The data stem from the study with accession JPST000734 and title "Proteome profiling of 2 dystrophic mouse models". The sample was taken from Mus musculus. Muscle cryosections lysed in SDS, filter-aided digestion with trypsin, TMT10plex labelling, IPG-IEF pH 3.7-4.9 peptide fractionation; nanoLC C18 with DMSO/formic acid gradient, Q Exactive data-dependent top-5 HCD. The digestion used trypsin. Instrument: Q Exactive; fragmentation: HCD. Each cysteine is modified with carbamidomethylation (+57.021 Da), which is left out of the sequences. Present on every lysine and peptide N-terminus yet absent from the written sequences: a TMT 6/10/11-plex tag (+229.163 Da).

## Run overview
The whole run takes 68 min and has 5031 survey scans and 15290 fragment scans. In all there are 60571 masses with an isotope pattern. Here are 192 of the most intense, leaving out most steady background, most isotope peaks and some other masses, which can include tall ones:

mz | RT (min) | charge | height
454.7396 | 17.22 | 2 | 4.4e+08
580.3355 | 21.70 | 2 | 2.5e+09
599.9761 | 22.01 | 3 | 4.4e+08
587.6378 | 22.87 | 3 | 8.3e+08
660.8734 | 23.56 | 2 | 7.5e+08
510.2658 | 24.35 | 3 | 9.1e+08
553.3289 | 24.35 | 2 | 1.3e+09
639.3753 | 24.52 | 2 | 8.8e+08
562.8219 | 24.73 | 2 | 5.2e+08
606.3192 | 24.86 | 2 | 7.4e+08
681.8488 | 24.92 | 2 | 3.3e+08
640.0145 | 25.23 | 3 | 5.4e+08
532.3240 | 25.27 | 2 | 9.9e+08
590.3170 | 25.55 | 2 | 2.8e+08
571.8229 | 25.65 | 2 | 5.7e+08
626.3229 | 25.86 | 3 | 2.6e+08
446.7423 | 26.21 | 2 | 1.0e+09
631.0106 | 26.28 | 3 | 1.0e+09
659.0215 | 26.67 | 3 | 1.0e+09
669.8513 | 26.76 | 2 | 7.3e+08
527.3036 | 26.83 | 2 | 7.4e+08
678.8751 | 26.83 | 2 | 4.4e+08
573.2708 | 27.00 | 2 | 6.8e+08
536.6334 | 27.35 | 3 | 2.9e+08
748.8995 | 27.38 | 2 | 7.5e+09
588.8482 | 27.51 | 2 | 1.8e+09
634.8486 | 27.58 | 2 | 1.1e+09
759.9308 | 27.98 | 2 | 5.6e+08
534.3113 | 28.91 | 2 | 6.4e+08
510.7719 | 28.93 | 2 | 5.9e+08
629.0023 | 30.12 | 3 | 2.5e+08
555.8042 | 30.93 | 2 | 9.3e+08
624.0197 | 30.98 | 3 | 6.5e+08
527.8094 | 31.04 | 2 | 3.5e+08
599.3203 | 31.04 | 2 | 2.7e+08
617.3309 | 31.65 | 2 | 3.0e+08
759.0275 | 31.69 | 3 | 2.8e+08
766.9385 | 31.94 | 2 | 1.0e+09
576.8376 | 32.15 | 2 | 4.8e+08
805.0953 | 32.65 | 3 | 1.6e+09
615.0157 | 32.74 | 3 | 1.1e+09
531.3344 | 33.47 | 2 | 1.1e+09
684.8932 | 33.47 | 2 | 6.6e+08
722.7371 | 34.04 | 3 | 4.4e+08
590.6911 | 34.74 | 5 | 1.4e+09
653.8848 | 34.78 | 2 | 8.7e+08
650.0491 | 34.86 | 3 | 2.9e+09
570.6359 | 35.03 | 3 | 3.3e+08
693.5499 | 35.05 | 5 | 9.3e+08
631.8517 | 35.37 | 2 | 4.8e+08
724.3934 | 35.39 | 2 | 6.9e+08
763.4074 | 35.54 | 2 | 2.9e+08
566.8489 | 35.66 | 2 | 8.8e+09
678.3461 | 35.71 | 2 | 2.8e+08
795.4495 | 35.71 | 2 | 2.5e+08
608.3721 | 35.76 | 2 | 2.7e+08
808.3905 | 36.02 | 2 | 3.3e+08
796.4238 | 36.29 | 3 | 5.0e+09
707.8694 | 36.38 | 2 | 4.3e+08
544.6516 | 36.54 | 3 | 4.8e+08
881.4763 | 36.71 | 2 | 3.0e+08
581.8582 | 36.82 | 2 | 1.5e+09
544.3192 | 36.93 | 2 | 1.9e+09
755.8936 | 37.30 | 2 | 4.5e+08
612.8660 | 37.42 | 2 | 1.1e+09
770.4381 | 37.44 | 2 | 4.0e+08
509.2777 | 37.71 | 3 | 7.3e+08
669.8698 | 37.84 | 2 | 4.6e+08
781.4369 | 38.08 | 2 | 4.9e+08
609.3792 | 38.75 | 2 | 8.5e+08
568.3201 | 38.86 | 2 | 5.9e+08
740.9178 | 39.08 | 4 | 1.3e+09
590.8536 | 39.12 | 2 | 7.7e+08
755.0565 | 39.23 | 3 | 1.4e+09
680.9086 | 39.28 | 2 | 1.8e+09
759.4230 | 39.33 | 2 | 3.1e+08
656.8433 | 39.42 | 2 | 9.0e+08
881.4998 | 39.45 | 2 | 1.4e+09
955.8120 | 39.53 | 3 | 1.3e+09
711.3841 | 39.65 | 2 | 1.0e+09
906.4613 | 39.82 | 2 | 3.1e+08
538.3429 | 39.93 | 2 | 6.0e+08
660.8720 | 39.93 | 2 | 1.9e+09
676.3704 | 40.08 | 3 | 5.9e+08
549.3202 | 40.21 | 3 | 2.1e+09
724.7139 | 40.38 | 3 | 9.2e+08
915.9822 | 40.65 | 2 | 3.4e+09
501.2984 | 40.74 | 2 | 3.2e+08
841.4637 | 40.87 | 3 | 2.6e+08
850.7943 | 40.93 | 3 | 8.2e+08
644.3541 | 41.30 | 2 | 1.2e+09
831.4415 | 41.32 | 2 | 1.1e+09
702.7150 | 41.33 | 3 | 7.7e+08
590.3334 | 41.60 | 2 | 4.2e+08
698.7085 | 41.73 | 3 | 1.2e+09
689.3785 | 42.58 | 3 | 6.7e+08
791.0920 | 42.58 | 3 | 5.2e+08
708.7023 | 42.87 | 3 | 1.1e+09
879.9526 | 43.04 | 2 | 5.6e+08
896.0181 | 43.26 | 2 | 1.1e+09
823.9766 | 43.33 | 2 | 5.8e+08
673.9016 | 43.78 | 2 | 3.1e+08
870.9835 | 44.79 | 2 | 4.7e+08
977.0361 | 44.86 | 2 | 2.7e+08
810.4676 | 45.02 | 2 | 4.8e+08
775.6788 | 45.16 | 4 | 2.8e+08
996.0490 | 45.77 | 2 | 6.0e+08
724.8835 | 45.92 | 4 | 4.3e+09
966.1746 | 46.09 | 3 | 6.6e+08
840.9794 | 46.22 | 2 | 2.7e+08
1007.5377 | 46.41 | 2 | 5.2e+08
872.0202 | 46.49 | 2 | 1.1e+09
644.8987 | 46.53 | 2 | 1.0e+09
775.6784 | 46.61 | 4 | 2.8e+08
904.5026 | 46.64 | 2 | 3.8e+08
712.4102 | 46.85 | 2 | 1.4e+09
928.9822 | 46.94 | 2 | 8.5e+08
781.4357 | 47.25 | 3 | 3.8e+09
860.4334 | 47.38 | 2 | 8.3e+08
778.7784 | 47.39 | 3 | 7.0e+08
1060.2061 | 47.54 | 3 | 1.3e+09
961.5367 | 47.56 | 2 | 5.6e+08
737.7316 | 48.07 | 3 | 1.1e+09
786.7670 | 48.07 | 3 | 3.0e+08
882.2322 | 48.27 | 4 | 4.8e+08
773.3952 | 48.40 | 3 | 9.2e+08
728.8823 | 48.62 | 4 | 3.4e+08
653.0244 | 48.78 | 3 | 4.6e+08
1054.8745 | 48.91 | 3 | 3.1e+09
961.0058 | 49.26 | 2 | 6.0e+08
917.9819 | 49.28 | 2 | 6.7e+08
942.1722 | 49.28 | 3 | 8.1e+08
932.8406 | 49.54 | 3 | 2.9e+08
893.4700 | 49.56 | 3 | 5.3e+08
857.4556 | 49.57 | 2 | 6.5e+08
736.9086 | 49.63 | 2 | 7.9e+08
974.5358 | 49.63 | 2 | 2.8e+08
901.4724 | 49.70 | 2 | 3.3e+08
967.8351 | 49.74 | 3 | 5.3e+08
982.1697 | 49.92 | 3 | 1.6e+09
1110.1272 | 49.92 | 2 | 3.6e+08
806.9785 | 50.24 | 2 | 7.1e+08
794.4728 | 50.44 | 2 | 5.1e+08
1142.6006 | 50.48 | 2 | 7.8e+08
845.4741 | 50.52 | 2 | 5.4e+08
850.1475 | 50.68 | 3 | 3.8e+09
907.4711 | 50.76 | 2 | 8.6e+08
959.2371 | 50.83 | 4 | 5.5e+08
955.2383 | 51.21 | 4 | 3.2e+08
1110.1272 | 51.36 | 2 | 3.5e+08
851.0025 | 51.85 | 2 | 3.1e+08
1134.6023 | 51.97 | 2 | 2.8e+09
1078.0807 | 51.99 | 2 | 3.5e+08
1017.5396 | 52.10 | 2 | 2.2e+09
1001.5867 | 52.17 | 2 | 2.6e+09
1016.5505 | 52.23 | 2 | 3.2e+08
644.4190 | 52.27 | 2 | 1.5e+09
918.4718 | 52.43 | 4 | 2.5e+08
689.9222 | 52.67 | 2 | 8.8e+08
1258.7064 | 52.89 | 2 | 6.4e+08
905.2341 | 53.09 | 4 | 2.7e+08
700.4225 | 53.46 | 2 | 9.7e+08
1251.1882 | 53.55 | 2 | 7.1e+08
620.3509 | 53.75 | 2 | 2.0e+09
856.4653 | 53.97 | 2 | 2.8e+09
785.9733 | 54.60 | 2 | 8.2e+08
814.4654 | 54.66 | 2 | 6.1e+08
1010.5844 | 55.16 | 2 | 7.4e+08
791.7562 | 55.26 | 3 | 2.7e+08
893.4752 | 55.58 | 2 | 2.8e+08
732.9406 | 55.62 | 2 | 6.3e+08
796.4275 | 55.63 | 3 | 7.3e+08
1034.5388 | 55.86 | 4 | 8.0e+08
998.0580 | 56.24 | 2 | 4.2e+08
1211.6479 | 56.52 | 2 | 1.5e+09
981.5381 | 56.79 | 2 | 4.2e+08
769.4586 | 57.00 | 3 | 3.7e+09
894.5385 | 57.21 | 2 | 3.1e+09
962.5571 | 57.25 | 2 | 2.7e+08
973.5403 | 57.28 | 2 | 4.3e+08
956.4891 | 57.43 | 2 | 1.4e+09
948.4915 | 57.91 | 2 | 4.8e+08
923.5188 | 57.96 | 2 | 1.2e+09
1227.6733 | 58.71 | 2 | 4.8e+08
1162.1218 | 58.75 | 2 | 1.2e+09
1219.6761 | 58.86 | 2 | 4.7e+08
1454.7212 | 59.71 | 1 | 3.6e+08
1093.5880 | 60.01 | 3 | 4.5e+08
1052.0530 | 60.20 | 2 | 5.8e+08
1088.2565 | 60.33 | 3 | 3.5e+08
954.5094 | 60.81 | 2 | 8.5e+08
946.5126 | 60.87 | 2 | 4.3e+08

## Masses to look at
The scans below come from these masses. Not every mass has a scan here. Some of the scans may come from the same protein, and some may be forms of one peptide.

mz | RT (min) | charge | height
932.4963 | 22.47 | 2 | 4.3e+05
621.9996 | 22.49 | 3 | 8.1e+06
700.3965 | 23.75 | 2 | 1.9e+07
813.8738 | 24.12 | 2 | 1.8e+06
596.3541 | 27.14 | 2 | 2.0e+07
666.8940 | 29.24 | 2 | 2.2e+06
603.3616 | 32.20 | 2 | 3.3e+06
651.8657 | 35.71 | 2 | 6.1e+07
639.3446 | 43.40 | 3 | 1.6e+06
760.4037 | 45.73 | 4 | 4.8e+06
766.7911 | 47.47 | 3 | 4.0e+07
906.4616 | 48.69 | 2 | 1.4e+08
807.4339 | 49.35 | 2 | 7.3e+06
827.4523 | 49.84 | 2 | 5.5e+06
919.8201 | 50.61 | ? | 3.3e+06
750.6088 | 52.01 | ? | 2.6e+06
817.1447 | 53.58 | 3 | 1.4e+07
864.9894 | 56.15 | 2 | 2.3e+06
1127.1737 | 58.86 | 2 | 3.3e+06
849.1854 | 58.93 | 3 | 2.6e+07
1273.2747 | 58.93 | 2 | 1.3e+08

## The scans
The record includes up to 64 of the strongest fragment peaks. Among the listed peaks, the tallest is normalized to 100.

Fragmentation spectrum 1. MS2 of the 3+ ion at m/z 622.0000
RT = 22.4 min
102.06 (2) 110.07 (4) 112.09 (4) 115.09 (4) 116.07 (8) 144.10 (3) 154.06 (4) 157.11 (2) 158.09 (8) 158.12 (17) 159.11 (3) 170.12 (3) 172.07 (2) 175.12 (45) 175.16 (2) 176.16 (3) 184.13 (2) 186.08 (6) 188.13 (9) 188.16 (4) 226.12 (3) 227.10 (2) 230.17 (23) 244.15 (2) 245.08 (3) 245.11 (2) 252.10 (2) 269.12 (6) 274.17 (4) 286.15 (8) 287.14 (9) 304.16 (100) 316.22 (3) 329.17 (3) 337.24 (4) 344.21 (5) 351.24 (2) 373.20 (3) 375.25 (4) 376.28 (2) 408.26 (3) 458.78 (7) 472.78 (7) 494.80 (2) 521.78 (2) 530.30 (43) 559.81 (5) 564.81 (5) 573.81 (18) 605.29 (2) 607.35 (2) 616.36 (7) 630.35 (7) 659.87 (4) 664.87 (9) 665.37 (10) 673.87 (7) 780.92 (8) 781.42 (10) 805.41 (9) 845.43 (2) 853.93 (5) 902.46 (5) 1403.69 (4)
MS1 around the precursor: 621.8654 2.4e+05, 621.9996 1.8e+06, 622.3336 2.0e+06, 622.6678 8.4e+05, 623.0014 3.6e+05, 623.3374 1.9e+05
Sequence: NKNEDSLSVDER
Certainty: 99%
Lower-ranked matches: -
Fragment annotation:
102.06 imm(E)
112.09 imm(R-NH3)
157.11 y1-H2O
158.09 y1-NH3
175.12 y1
230.17 whole tag
245.08 ED internal
286.15 y2-H2O
287.14 y2-NH3
304.16 y2
316.22 a1
344.21 b1
351.24 b2^2+
408.26 b3^2+
472.78 b4^2+
521.78 b5-NH3^2+
530.30 b5^2+
564.81 b6-H2O^2+
573.81 b6^2+
605.29 y5
630.35 b7^2+
664.87 b8-H2O^2+
665.37 b8-H2O^2+ iso1
673.87 b8^2+
780.92 b10^2+
781.42 b10^2+ iso1
805.41 y7

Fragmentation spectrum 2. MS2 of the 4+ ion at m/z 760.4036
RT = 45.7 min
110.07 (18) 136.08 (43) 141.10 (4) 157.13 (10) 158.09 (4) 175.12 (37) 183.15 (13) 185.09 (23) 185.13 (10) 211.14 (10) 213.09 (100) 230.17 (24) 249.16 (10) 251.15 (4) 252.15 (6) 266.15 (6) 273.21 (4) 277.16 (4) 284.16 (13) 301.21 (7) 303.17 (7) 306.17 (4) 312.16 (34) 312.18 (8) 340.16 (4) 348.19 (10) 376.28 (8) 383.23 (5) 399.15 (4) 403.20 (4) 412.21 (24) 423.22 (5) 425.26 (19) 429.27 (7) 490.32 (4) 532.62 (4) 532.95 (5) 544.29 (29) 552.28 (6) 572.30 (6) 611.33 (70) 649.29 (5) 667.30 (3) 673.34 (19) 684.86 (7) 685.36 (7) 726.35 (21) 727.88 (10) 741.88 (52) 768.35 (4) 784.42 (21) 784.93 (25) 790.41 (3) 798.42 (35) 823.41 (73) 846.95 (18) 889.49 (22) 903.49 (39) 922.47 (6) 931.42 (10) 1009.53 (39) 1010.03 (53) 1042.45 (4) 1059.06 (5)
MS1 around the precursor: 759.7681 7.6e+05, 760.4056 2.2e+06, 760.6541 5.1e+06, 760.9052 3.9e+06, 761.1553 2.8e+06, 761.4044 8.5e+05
Sequence: AQDELSNRPQNLPLPDVVPDGELHR
Certainty: 99%
Lower-ranked matches: -
Fragment annotation:
110.07 imm(H)
158.09 y1-NH3
175.12 y1
183.15 LP-CO internal
185.09 PD-CO internal
211.14 LP internal
213.09 PD internal
230.17 whole tag
251.15 LH internal
273.21 a1
301.21 b1
306.17 y5^2+
312.16 PDV internal
312.18 y2
340.16 PQN internal
399.15 PDGE internal
403.20 y7-H2O^2+
412.21 y7^2+
423.22 PLPD internal
425.26 y3
429.27 b2
544.29 b3
572.30 b8^2+
611.33 y5
649.29 PDGELH internal
673.34 b4
684.86 b10^2+
685.36 b10^2+ iso1
726.35 y6
741.88 b11^2+
798.42 b12^2+
823.41 y7
846.95 b13^2+
903.49 b14^2+
922.47 y8
1009.53 b16^2+
1010.03 b16^2+ iso1
1059.06 b17^2+

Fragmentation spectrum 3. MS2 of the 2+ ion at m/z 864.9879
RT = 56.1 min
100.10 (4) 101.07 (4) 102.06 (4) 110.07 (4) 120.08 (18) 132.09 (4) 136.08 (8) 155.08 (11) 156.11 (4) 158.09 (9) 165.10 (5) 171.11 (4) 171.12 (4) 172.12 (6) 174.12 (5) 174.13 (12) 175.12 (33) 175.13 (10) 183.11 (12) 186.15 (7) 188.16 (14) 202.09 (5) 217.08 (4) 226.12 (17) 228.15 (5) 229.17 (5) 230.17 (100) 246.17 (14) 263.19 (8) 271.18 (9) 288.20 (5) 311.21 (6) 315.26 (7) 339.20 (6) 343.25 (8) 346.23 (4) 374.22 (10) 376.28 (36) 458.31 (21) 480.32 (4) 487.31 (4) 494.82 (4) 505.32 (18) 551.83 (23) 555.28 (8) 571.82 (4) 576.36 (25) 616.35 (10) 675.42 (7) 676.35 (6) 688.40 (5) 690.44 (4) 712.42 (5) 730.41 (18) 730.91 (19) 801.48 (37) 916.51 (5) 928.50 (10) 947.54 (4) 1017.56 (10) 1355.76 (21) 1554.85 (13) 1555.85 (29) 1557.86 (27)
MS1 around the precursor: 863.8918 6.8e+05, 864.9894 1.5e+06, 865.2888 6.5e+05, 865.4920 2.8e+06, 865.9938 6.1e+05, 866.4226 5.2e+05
Sequence: no peptide assigned

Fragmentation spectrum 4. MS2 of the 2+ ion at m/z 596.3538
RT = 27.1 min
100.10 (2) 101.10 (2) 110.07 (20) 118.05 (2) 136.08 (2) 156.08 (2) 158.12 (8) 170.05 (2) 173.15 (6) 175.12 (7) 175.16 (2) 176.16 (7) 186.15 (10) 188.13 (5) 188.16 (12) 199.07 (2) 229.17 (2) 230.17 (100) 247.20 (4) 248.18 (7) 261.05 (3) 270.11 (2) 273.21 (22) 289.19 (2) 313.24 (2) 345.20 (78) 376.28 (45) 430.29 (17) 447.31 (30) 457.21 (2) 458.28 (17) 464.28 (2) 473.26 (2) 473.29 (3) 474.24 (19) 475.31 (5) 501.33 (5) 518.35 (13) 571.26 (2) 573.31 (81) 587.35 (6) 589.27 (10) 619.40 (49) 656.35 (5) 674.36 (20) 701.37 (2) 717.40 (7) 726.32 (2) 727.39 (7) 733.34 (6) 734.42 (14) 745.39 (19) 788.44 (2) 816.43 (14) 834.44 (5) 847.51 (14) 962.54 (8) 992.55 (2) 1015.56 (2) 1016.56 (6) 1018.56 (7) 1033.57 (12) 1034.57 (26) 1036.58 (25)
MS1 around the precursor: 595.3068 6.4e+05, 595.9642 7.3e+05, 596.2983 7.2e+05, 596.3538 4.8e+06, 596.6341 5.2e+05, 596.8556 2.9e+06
Sequence: DIDTAAK
Certainty: 99%
Lower-ranked matches: -
Fragment annotation:
230.17 whole tag
345.20 b1
376.28 y1
430.29 a2
447.31 y2
458.28 b2
501.33 y3-NH3
518.35 y3
573.31 b3
587.35 precursor-H2O^2+
619.40 y4
656.35 b4-H2O
674.36 b4
717.40 y5-NH3
727.39 b5-H2O
734.42 y5
745.39 b5
788.44 a6
816.43 b6
847.51 y6

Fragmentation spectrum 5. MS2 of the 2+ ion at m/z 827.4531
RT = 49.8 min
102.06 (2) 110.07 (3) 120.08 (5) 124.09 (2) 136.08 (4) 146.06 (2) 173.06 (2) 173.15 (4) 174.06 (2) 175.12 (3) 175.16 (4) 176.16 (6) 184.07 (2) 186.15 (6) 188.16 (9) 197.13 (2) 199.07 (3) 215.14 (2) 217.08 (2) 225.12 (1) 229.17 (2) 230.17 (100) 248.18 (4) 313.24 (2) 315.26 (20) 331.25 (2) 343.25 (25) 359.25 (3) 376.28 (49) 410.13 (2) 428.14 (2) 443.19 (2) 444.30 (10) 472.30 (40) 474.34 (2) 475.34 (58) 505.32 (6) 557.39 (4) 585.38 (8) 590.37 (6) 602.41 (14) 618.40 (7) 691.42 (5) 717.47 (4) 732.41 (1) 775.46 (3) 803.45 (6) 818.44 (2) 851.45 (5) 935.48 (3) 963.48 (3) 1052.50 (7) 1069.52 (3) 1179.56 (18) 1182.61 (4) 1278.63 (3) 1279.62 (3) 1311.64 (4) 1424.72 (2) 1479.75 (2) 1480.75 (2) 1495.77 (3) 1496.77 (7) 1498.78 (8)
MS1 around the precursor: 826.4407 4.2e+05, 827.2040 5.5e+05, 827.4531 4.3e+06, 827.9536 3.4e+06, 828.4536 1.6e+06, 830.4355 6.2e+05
Sequence: LELW[+31.9898]CTDVK
Certainty: 90%
Lower-ranked matches: -
Fragment annotation:
102.06 imm(E)
199.07 TD-H2O internal
217.08 TD internal
230.17 whole tag
315.26 a1
343.25 b1
359.25 y1-NH3
376.28 y1
444.30 a2
472.30 b2
475.34 y2
557.39 a3
585.38 b3
590.37 y3
691.42 y4
775.46 a4
803.45 b4
818.44 precursor-H2O^2+
851.45 y5
935.48 a5
963.48 b5
1052.50 y6-NH3
1069.52 y6
1179.56 b7
1182.61 y7
1278.63 b8
1279.62 b8 iso1
1311.64 y8

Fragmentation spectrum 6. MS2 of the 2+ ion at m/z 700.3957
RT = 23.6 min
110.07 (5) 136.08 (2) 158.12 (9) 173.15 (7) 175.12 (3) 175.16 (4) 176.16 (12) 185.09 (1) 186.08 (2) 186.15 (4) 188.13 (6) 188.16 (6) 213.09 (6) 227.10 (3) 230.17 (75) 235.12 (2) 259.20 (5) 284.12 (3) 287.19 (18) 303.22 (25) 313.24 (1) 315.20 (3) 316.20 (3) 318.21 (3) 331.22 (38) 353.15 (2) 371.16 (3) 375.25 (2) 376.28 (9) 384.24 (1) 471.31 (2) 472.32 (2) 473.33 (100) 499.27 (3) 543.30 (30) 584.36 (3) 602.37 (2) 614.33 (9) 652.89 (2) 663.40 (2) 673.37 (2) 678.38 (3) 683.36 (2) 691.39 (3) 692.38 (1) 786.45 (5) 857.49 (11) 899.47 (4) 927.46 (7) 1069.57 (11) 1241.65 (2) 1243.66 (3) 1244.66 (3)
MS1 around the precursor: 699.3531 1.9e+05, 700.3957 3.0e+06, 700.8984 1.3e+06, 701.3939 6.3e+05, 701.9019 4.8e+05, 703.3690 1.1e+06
Sequence: TPDASPEPK
Certainty: 99%
Lower-ranked matches: -
Fragment annotation:
185.09 SP internal
213.09 PD internal
227.10 PE internal
230.17 whole tag
284.12 PDA internal
303.22 a1
331.22 b1
371.16 PDAS internal
376.28 y1
473.33 y2
543.30 b3
584.36 y3-H2O
602.37 y3
614.33 b4
683.36 b5-H2O
691.39 precursor-H2O^2+
786.45 y5
857.49 y6
899.47 a7
927.46 b7
1069.57 y8

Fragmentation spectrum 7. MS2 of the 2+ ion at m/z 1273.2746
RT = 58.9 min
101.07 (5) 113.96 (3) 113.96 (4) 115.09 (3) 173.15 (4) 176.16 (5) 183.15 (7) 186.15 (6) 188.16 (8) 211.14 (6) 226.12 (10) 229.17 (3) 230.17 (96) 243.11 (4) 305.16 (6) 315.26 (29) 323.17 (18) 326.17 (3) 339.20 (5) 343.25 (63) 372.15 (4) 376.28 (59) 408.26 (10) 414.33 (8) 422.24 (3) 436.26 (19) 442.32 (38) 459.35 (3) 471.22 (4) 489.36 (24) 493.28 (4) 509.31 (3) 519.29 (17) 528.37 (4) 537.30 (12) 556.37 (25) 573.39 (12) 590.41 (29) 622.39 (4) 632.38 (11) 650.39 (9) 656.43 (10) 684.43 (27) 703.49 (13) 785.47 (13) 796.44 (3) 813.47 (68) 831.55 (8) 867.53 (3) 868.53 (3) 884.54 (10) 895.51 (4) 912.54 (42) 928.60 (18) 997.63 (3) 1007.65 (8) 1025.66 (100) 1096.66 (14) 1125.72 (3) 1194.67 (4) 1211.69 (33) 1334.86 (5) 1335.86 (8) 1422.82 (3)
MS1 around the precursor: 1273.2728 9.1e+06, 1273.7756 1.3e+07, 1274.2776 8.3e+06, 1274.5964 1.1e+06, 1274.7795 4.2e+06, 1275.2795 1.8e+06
Sequence: LVNQEVLADPLVPPQLTIK
Certainty: 99%
Lower-ranked matches: -
Fragment annotation:
101.07 imm(Q)
183.15 PL-CO internal
211.14 PL internal
226.12 PQ internal
230.17 whole tag
243.11 NQ internal
315.26 a1
323.17 PPQ internal
326.17 DPL internal
339.20 PQL internal
343.25 b1
372.15 NQE internal
376.28 y1
414.33 a2
422.24 VPPQ internal
436.26 PPQL internal
442.32 b2
471.22 VNQE internal
489.36 y2
528.37 a3
537.30 PPQLT internal
556.37 b3
590.41 y3
632.38 PLVPPQ internal
650.39 PPQLTI internal
656.43 a4
684.43 b4
703.49 y4
785.47 a5
796.44 b5-NH3
813.47 b5
831.55 y5
884.54 a6
895.51 b6-NH3
912.54 b6
928.60 y6
1007.65 y7-H2O
1025.66 y7
1096.66 b8
1194.67 b9-NH3
1211.69 b9
1334.86 y10
1335.86 y10 iso1

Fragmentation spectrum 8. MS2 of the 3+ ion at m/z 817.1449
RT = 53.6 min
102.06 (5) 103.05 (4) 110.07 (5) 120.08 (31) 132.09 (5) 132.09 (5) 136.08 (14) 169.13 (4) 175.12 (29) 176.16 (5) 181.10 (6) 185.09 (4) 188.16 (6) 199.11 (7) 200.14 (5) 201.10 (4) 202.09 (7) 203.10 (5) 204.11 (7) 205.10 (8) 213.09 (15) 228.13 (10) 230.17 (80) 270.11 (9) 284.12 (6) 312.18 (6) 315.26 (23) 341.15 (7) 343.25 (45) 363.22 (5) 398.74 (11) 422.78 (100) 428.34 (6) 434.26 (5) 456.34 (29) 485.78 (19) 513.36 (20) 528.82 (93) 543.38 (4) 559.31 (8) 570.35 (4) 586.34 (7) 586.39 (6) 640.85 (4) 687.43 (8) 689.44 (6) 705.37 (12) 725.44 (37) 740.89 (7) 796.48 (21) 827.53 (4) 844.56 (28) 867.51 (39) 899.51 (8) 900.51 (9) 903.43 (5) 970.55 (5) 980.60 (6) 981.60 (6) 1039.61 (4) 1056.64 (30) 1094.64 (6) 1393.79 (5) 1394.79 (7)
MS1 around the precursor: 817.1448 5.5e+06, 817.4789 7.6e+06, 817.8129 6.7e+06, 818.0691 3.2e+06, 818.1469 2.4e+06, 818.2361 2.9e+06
Sequence: LLGPDAAINLADPDGALAKR
Certainty: 99%
Lower-ranked matches: -
Fragment annotation:
175.12 y1
185.09 PD-CO internal
200.14 IN-CO internal
213.09 PD internal
228.13 IN internal
230.17 whole tag
270.11 GPD internal
284.12 PDA internal
315.26 a1
341.15 GPDA internal
343.25 b1
422.78 y6^2+
428.34 a2
456.34 b2
513.36 b3
528.82 y8^2+
586.34 y9^2+
586.39 y3-NH3
725.44 b5
796.48 b6
827.53 y6-NH3
844.56 y6
867.51 b7
980.60 b8
981.60 b8 iso1
1039.61 y8-NH3
1056.64 y8
1094.64 b9
1393.79 b12
1394.79 b12 iso1

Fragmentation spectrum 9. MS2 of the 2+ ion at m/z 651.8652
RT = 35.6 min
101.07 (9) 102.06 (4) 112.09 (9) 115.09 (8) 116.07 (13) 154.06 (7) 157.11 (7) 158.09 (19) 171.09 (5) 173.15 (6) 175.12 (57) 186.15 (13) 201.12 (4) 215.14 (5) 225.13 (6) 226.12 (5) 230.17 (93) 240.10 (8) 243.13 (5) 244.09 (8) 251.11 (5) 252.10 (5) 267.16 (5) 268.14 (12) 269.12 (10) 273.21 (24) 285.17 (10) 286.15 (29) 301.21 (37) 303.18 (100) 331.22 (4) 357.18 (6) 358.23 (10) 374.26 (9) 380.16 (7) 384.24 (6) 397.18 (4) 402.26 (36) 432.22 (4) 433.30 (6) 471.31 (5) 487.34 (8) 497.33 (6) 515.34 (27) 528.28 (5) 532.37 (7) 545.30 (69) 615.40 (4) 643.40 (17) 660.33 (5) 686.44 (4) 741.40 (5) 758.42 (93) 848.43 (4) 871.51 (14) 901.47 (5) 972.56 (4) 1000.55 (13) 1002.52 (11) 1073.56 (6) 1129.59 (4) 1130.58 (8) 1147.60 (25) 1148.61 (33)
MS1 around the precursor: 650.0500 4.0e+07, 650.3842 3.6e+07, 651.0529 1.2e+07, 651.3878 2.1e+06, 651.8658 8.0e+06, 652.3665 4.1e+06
Sequence: ATLQDLEQR
Certainty: 99%
Lower-ranked matches: -
Fragment annotation:
101.07 imm(Q)
102.06 imm(E)
112.09 imm(R-NH3)
157.11 y1-H2O
158.09 y1-NH3
175.12 y1
215.14 TL internal
230.17 whole tag
243.13 LE internal
244.09 QD internal
273.21 a1
285.17 y2-H2O
286.15 y2-NH3
301.21 b1
303.18 y2
357.18 LQD internal
374.26 a2
384.24 b2-H2O
402.26 b2
432.22 y3
487.34 a3
497.33 b3-H2O
515.34 b3
528.28 y4-NH3
545.30 y4
615.40 a4
643.40 b4
660.33 y5
741.40 b5-NH3
758.42 b5
871.51 b6
901.47 y7
972.56 a7
1000.55 b7
1002.52 y8

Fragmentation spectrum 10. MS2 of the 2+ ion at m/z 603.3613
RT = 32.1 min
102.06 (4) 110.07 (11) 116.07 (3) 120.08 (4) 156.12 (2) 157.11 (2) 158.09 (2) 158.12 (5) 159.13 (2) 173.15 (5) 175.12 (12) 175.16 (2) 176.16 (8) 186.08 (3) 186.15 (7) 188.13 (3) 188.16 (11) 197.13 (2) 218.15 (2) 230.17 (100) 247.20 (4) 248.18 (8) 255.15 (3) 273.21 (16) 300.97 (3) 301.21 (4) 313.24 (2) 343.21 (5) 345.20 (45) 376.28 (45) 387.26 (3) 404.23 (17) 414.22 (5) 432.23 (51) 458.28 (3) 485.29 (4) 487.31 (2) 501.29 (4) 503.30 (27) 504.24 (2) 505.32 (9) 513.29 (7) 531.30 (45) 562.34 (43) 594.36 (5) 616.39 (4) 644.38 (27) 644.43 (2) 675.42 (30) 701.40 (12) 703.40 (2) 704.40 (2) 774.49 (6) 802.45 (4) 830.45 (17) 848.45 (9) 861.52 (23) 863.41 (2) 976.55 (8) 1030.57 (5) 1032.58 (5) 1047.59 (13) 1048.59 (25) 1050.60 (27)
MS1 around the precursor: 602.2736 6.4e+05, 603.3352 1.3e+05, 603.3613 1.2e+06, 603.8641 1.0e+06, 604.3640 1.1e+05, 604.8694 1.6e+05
Sequence: DSVLGEK
Certainty: 99%
Lower-ranked matches: -
Fragment annotation:
102.06 imm(E)
230.17 whole tag
345.20 b1
376.28 y1
404.23 a2
414.22 b2-H2O
432.23 b2
487.31 y2-H2O
503.30 a3
505.32 y2
513.29 b3-H2O
531.30 b3
562.34 y3
594.36 precursor-H2O^2+
616.39 a4
644.38 b4
675.42 y4
701.40 b5
774.49 y5
802.45 a6
830.45 b6
861.52 y6

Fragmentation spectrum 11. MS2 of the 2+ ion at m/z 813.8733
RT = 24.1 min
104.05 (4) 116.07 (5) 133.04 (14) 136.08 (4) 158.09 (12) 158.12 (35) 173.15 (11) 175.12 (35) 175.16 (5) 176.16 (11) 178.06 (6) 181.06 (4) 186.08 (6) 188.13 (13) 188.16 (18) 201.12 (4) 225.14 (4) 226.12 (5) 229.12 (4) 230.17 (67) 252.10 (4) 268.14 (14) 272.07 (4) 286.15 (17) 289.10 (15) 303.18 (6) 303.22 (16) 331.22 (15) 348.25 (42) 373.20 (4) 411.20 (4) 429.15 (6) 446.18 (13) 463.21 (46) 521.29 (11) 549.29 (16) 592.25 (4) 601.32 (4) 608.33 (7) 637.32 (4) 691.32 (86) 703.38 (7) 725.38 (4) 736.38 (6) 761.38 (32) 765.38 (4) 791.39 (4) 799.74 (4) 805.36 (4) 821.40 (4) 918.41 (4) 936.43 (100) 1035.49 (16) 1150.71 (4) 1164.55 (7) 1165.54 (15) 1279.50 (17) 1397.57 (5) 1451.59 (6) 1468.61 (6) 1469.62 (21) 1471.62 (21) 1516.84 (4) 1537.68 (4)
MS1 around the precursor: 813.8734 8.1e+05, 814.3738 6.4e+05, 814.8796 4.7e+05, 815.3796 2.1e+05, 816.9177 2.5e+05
Sequence: TW[+31.9898]SQGDVECQR
Certainty: 90%
Lower-ranked matches: -
Fragment annotation:
133.04 imm(C(cam))
158.09 y1-NH3
175.12 y1
201.12 VE-CO internal
229.12 VE internal
230.17 whole tag
286.15 y2-NH3
289.10 CQ internal
303.18 y2
303.22 a1
331.22 b1
446.18 y3-NH3
463.21 y3
521.29 a2
549.29 b2
592.25 y4
608.33 a3
691.32 y5
805.36 precursor-NH3^2+
821.40 b5
918.41 b6-H2O
936.43 b6
1035.49 b7
1164.55 b8
1279.50 y10-NH3

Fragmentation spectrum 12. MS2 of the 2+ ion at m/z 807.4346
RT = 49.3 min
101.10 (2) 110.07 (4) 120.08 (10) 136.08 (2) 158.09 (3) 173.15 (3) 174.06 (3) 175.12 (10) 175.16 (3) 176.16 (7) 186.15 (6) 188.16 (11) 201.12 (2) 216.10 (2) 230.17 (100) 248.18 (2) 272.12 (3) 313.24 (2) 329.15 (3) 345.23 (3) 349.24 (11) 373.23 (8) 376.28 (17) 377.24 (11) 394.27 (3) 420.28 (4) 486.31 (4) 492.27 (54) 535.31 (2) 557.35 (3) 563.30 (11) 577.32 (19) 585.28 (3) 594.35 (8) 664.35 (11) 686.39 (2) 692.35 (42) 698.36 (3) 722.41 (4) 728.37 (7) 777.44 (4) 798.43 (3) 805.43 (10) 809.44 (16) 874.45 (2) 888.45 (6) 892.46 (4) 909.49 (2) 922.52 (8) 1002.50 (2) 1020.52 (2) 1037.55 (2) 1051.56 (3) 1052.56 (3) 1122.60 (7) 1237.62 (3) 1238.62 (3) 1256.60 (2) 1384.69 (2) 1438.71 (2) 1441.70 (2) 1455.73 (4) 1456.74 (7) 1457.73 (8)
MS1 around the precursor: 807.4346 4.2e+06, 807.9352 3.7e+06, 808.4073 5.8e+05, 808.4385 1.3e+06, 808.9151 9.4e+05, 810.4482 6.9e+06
Sequence: FDAEISQW[+31.9898]K
Certainty: 90%
Lower-ranked matches: -
Fragment annotation:
120.08 imm(F)
201.12 IS internal
216.10 SQ internal
230.17 whole tag
349.24 a1
376.28 y1
377.24 b1
492.27 b2
535.31 a3
563.30 b3
577.32 y2-NH3
594.35 y2
664.35 a4
692.35 b4
722.41 y3
777.44 a5
798.43 precursor-H2O^2+
805.43 b5
809.44 y4
874.45 b6-H2O
892.46 b6
922.52 y5
1002.50 b7-H2O
1020.52 b7
1051.56 y6
1052.56 y6 iso1
1122.60 y7
1237.62 y8
1238.62 y8 iso1

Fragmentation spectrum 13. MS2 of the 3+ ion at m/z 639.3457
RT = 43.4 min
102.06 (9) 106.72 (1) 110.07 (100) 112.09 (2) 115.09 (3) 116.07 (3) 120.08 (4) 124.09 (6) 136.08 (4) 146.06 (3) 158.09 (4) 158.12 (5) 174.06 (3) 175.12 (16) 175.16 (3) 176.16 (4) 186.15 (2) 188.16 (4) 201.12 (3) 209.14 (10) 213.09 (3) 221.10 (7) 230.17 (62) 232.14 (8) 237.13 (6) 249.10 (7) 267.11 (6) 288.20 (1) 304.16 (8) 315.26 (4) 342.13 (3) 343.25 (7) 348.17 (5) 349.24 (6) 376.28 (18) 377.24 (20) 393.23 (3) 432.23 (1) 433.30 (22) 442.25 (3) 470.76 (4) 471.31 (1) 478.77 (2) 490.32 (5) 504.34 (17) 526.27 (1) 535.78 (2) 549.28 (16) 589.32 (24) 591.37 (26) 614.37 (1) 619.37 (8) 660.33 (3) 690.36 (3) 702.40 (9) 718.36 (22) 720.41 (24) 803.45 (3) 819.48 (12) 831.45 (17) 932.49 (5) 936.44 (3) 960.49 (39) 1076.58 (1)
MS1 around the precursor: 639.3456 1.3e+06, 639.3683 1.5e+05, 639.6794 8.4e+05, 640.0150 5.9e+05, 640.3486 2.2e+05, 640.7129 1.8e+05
Sequence: FPDELEHVESAGK
Certainty: 99%
Lower-ranked matches: -
Fragment annotation:
102.06 imm(E)
110.07 imm(H)
120.08 imm(F)
209.14 HV-CO internal
213.09 PD internal
230.17 whole tag
237.13 HV internal
249.10 EH-H2O internal
267.11 EH internal
342.13 PDE internal
349.24 a1
376.28 y1
377.24 b1
433.30 y2
478.77 y7^2+
504.34 y3
549.28 b7^2+
589.32 b3
591.37 y4
690.36 a4
702.40 y5-H2O
718.36 b4
720.41 y5
803.45 a5
819.48 y6
831.45 b5
932.49 a6
960.49 b6

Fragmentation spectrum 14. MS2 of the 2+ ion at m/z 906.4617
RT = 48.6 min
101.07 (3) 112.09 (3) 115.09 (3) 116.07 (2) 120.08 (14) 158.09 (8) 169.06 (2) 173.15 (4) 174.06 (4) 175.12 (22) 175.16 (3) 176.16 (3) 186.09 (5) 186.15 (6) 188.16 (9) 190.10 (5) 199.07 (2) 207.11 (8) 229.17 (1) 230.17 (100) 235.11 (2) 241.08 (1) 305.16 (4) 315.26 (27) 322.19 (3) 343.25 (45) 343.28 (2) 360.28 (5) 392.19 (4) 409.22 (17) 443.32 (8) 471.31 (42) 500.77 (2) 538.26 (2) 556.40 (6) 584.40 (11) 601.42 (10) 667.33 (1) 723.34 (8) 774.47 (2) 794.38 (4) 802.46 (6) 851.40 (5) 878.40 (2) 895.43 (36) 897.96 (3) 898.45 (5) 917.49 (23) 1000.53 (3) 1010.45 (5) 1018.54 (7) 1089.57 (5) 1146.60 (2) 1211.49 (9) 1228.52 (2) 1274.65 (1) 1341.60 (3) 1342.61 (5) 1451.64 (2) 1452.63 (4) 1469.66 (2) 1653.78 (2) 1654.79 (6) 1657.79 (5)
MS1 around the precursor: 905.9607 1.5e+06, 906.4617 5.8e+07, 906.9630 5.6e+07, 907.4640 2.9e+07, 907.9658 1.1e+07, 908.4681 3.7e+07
Sequence: LQIW[+31.9898]DTAGQESFR
Certainty: 90%
Lower-ranked matches: -
Fragment annotation:
101.07 imm(Q)
112.09 imm(R-NH3)
120.08 imm(F)
158.09 y1-NH3
175.12 y1
186.09 GQ internal
207.11 SF-CO internal
230.17 whole tag
235.11 SF internal
305.16 y2-NH3
315.26 a1
322.19 y2
343.25 b1
392.19 y3-NH3
409.22 y3
443.32 a2
471.31 b2
538.26 y4
556.40 a3
584.40 b3
723.34 y6
774.47 a4
794.38 y7
802.46 b4
878.40 y8-NH3
895.43 y8
897.96 precursor-NH3^2+
917.49 b5
1000.53 b6-H2O
1010.45 y9
1018.54 b6
1089.57 b7
1146.60 b8
1211.49 y10-NH3
1228.52 y10
1274.65 b9
1341.60 y11
1342.61 y11 iso1
1451.64 y12-H2O
1452.63 y12-NH3
1469.66 y12

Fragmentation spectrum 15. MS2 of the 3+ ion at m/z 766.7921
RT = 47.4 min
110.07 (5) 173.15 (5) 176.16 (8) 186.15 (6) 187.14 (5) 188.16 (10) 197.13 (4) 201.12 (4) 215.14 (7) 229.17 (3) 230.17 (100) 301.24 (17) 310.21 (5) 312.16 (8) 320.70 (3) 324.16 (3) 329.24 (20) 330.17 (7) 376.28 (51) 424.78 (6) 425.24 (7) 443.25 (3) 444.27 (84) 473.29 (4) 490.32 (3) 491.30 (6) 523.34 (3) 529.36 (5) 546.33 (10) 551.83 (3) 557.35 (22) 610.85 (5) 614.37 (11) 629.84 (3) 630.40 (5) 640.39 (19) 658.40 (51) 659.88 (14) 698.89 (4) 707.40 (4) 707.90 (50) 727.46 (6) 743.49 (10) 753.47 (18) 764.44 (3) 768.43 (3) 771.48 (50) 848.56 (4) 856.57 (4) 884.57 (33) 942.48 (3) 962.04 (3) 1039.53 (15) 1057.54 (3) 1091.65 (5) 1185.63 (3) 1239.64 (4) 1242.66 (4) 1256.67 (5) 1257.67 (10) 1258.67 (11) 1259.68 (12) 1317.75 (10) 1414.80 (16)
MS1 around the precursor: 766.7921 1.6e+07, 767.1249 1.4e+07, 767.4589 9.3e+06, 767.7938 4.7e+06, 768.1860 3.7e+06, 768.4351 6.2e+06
Sequence: VDITLLPPENEKDK
Certainty: 99%
Lower-ranked matches: -
Fragment annotation:
187.14 IT-CO internal
197.13 IT-H2O internal
215.14 IT internal
230.17 whole tag
301.24 a1
312.16 DIT-H2O internal
324.16 PPE internal
329.24 b1
330.17 DIT internal
376.28 y1
424.78 y3^2+
443.25 DITL internal
444.27 b2
473.29 y2-H2O
491.30 y2
529.36 a3
546.33 y5^2+
557.35 b3
610.85 y6^2+
630.40 a4
640.39 b4-H2O
658.40 b4
698.89 y8-H2O^2+
707.90 y8^2+
743.49 a5
753.47 b5-H2O
764.44 y9^2+
771.48 b5
848.56 y3
856.57 a6
884.57 b6
942.48 PENEKD internal
962.04 b13^2+
1091.65 y5
1317.75 y7
1414.80 y8

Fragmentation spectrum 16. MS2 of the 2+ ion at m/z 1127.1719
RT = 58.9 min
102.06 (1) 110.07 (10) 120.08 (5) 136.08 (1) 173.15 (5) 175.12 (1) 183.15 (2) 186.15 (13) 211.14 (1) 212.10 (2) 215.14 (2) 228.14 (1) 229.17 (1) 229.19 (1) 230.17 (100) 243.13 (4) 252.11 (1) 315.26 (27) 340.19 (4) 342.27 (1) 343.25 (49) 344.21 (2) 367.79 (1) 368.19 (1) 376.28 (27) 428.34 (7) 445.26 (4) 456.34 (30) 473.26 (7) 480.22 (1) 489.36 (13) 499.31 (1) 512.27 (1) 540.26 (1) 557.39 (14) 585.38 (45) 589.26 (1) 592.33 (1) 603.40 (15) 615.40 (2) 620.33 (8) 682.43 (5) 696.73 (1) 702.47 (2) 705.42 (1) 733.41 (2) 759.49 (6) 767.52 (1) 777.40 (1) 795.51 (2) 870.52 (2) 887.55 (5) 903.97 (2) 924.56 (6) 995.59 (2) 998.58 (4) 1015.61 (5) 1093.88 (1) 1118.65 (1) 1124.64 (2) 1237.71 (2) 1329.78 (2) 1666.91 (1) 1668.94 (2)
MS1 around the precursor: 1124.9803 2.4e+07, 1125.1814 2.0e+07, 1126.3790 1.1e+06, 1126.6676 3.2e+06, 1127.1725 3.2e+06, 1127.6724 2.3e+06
Sequence: LLEPLEAEIQQGVNLK via the M+1 peak
Certainty: 99%
Lower-ranked matches: -
Fragment annotation:
102.06 imm(E)
183.15 PL-CO internal
211.14 PL internal
215.14 LE-CO internal
228.14 NL internal
230.17 whole tag
243.13 LE internal
315.26 a1
340.19 LEP internal
343.25 b1
376.28 y1
428.34 a2
456.34 b2
489.36 y2
540.26 PLEAE internal
557.39 a3
585.38 b3
603.40 y3
682.43 b4
702.47 y4
759.49 y5
767.52 a5
795.51 b5
870.52 y6-NH3
887.55 y6
924.56 b6
995.59 b7
998.58 y7-NH3
1015.61 y7
1124.64 b8
1237.71 b9

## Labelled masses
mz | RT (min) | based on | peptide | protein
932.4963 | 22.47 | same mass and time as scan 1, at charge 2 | NKNEDSLSVDER | C6
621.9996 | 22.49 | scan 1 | NKNEDSLSVDER | C6
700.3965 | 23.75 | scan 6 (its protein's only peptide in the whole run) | TPDASPEPK | Psmd1 (rests on one peptide)
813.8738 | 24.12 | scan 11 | TW[+31.9898]SQGDVECQR | C6
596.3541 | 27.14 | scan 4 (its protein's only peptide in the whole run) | DIDTAAK | Atp5mc1 (or a close relative) (rests on one peptide)
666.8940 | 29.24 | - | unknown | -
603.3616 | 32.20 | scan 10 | DSVLGEK | Ston2
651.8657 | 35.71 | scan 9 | ATLQDLEQR | Dmd
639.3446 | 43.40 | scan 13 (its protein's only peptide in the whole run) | FPDELEHVESAGK | Diaph2 (rests on one peptide)
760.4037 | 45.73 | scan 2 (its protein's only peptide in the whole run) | AQDELSNRPQNLPLPDVVPDGELHR | Ube2j2 (rests on one peptide)
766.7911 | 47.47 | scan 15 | VDITLLPPENEKDK | Map4
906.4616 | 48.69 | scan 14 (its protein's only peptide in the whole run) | LQIW[+31.9898]DTAGQESFR | Rab2a (or a close relative) (rests on one peptide)
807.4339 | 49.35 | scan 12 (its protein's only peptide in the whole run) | FDAEISQW[+31.9898]K | Ranbp2 (rests on one peptide)
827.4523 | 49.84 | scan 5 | LELW[+31.9898]CTDVK | Psmd13
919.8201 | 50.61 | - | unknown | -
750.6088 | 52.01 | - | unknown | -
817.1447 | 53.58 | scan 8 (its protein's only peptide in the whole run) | LLGPDAAINLADPDGALAKR | Dctn2 (rests on one peptide)
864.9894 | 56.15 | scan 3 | unknown | -
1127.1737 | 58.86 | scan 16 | LLEPLEAEIQQGVNLK via the M+1 peak | Dmd
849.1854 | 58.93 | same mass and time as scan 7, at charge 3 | LVNQEVLADPLVPPQLTIK | Ndufs1
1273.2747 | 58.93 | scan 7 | LVNQEVLADPLVPPQLTIK | Ndufs1

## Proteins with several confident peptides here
- Scans 1 and 11: 2 peptides of Complement component C6 (C6, E9Q6D8). These scans cover residues 264-275 and 691-701 of its 934 residues.
- Scans 9 and 16: 2 peptides of Dystrophin (Dmd, P11531). These scans cover residues 1795-1810 and 2508-2516 of its 3678 residues.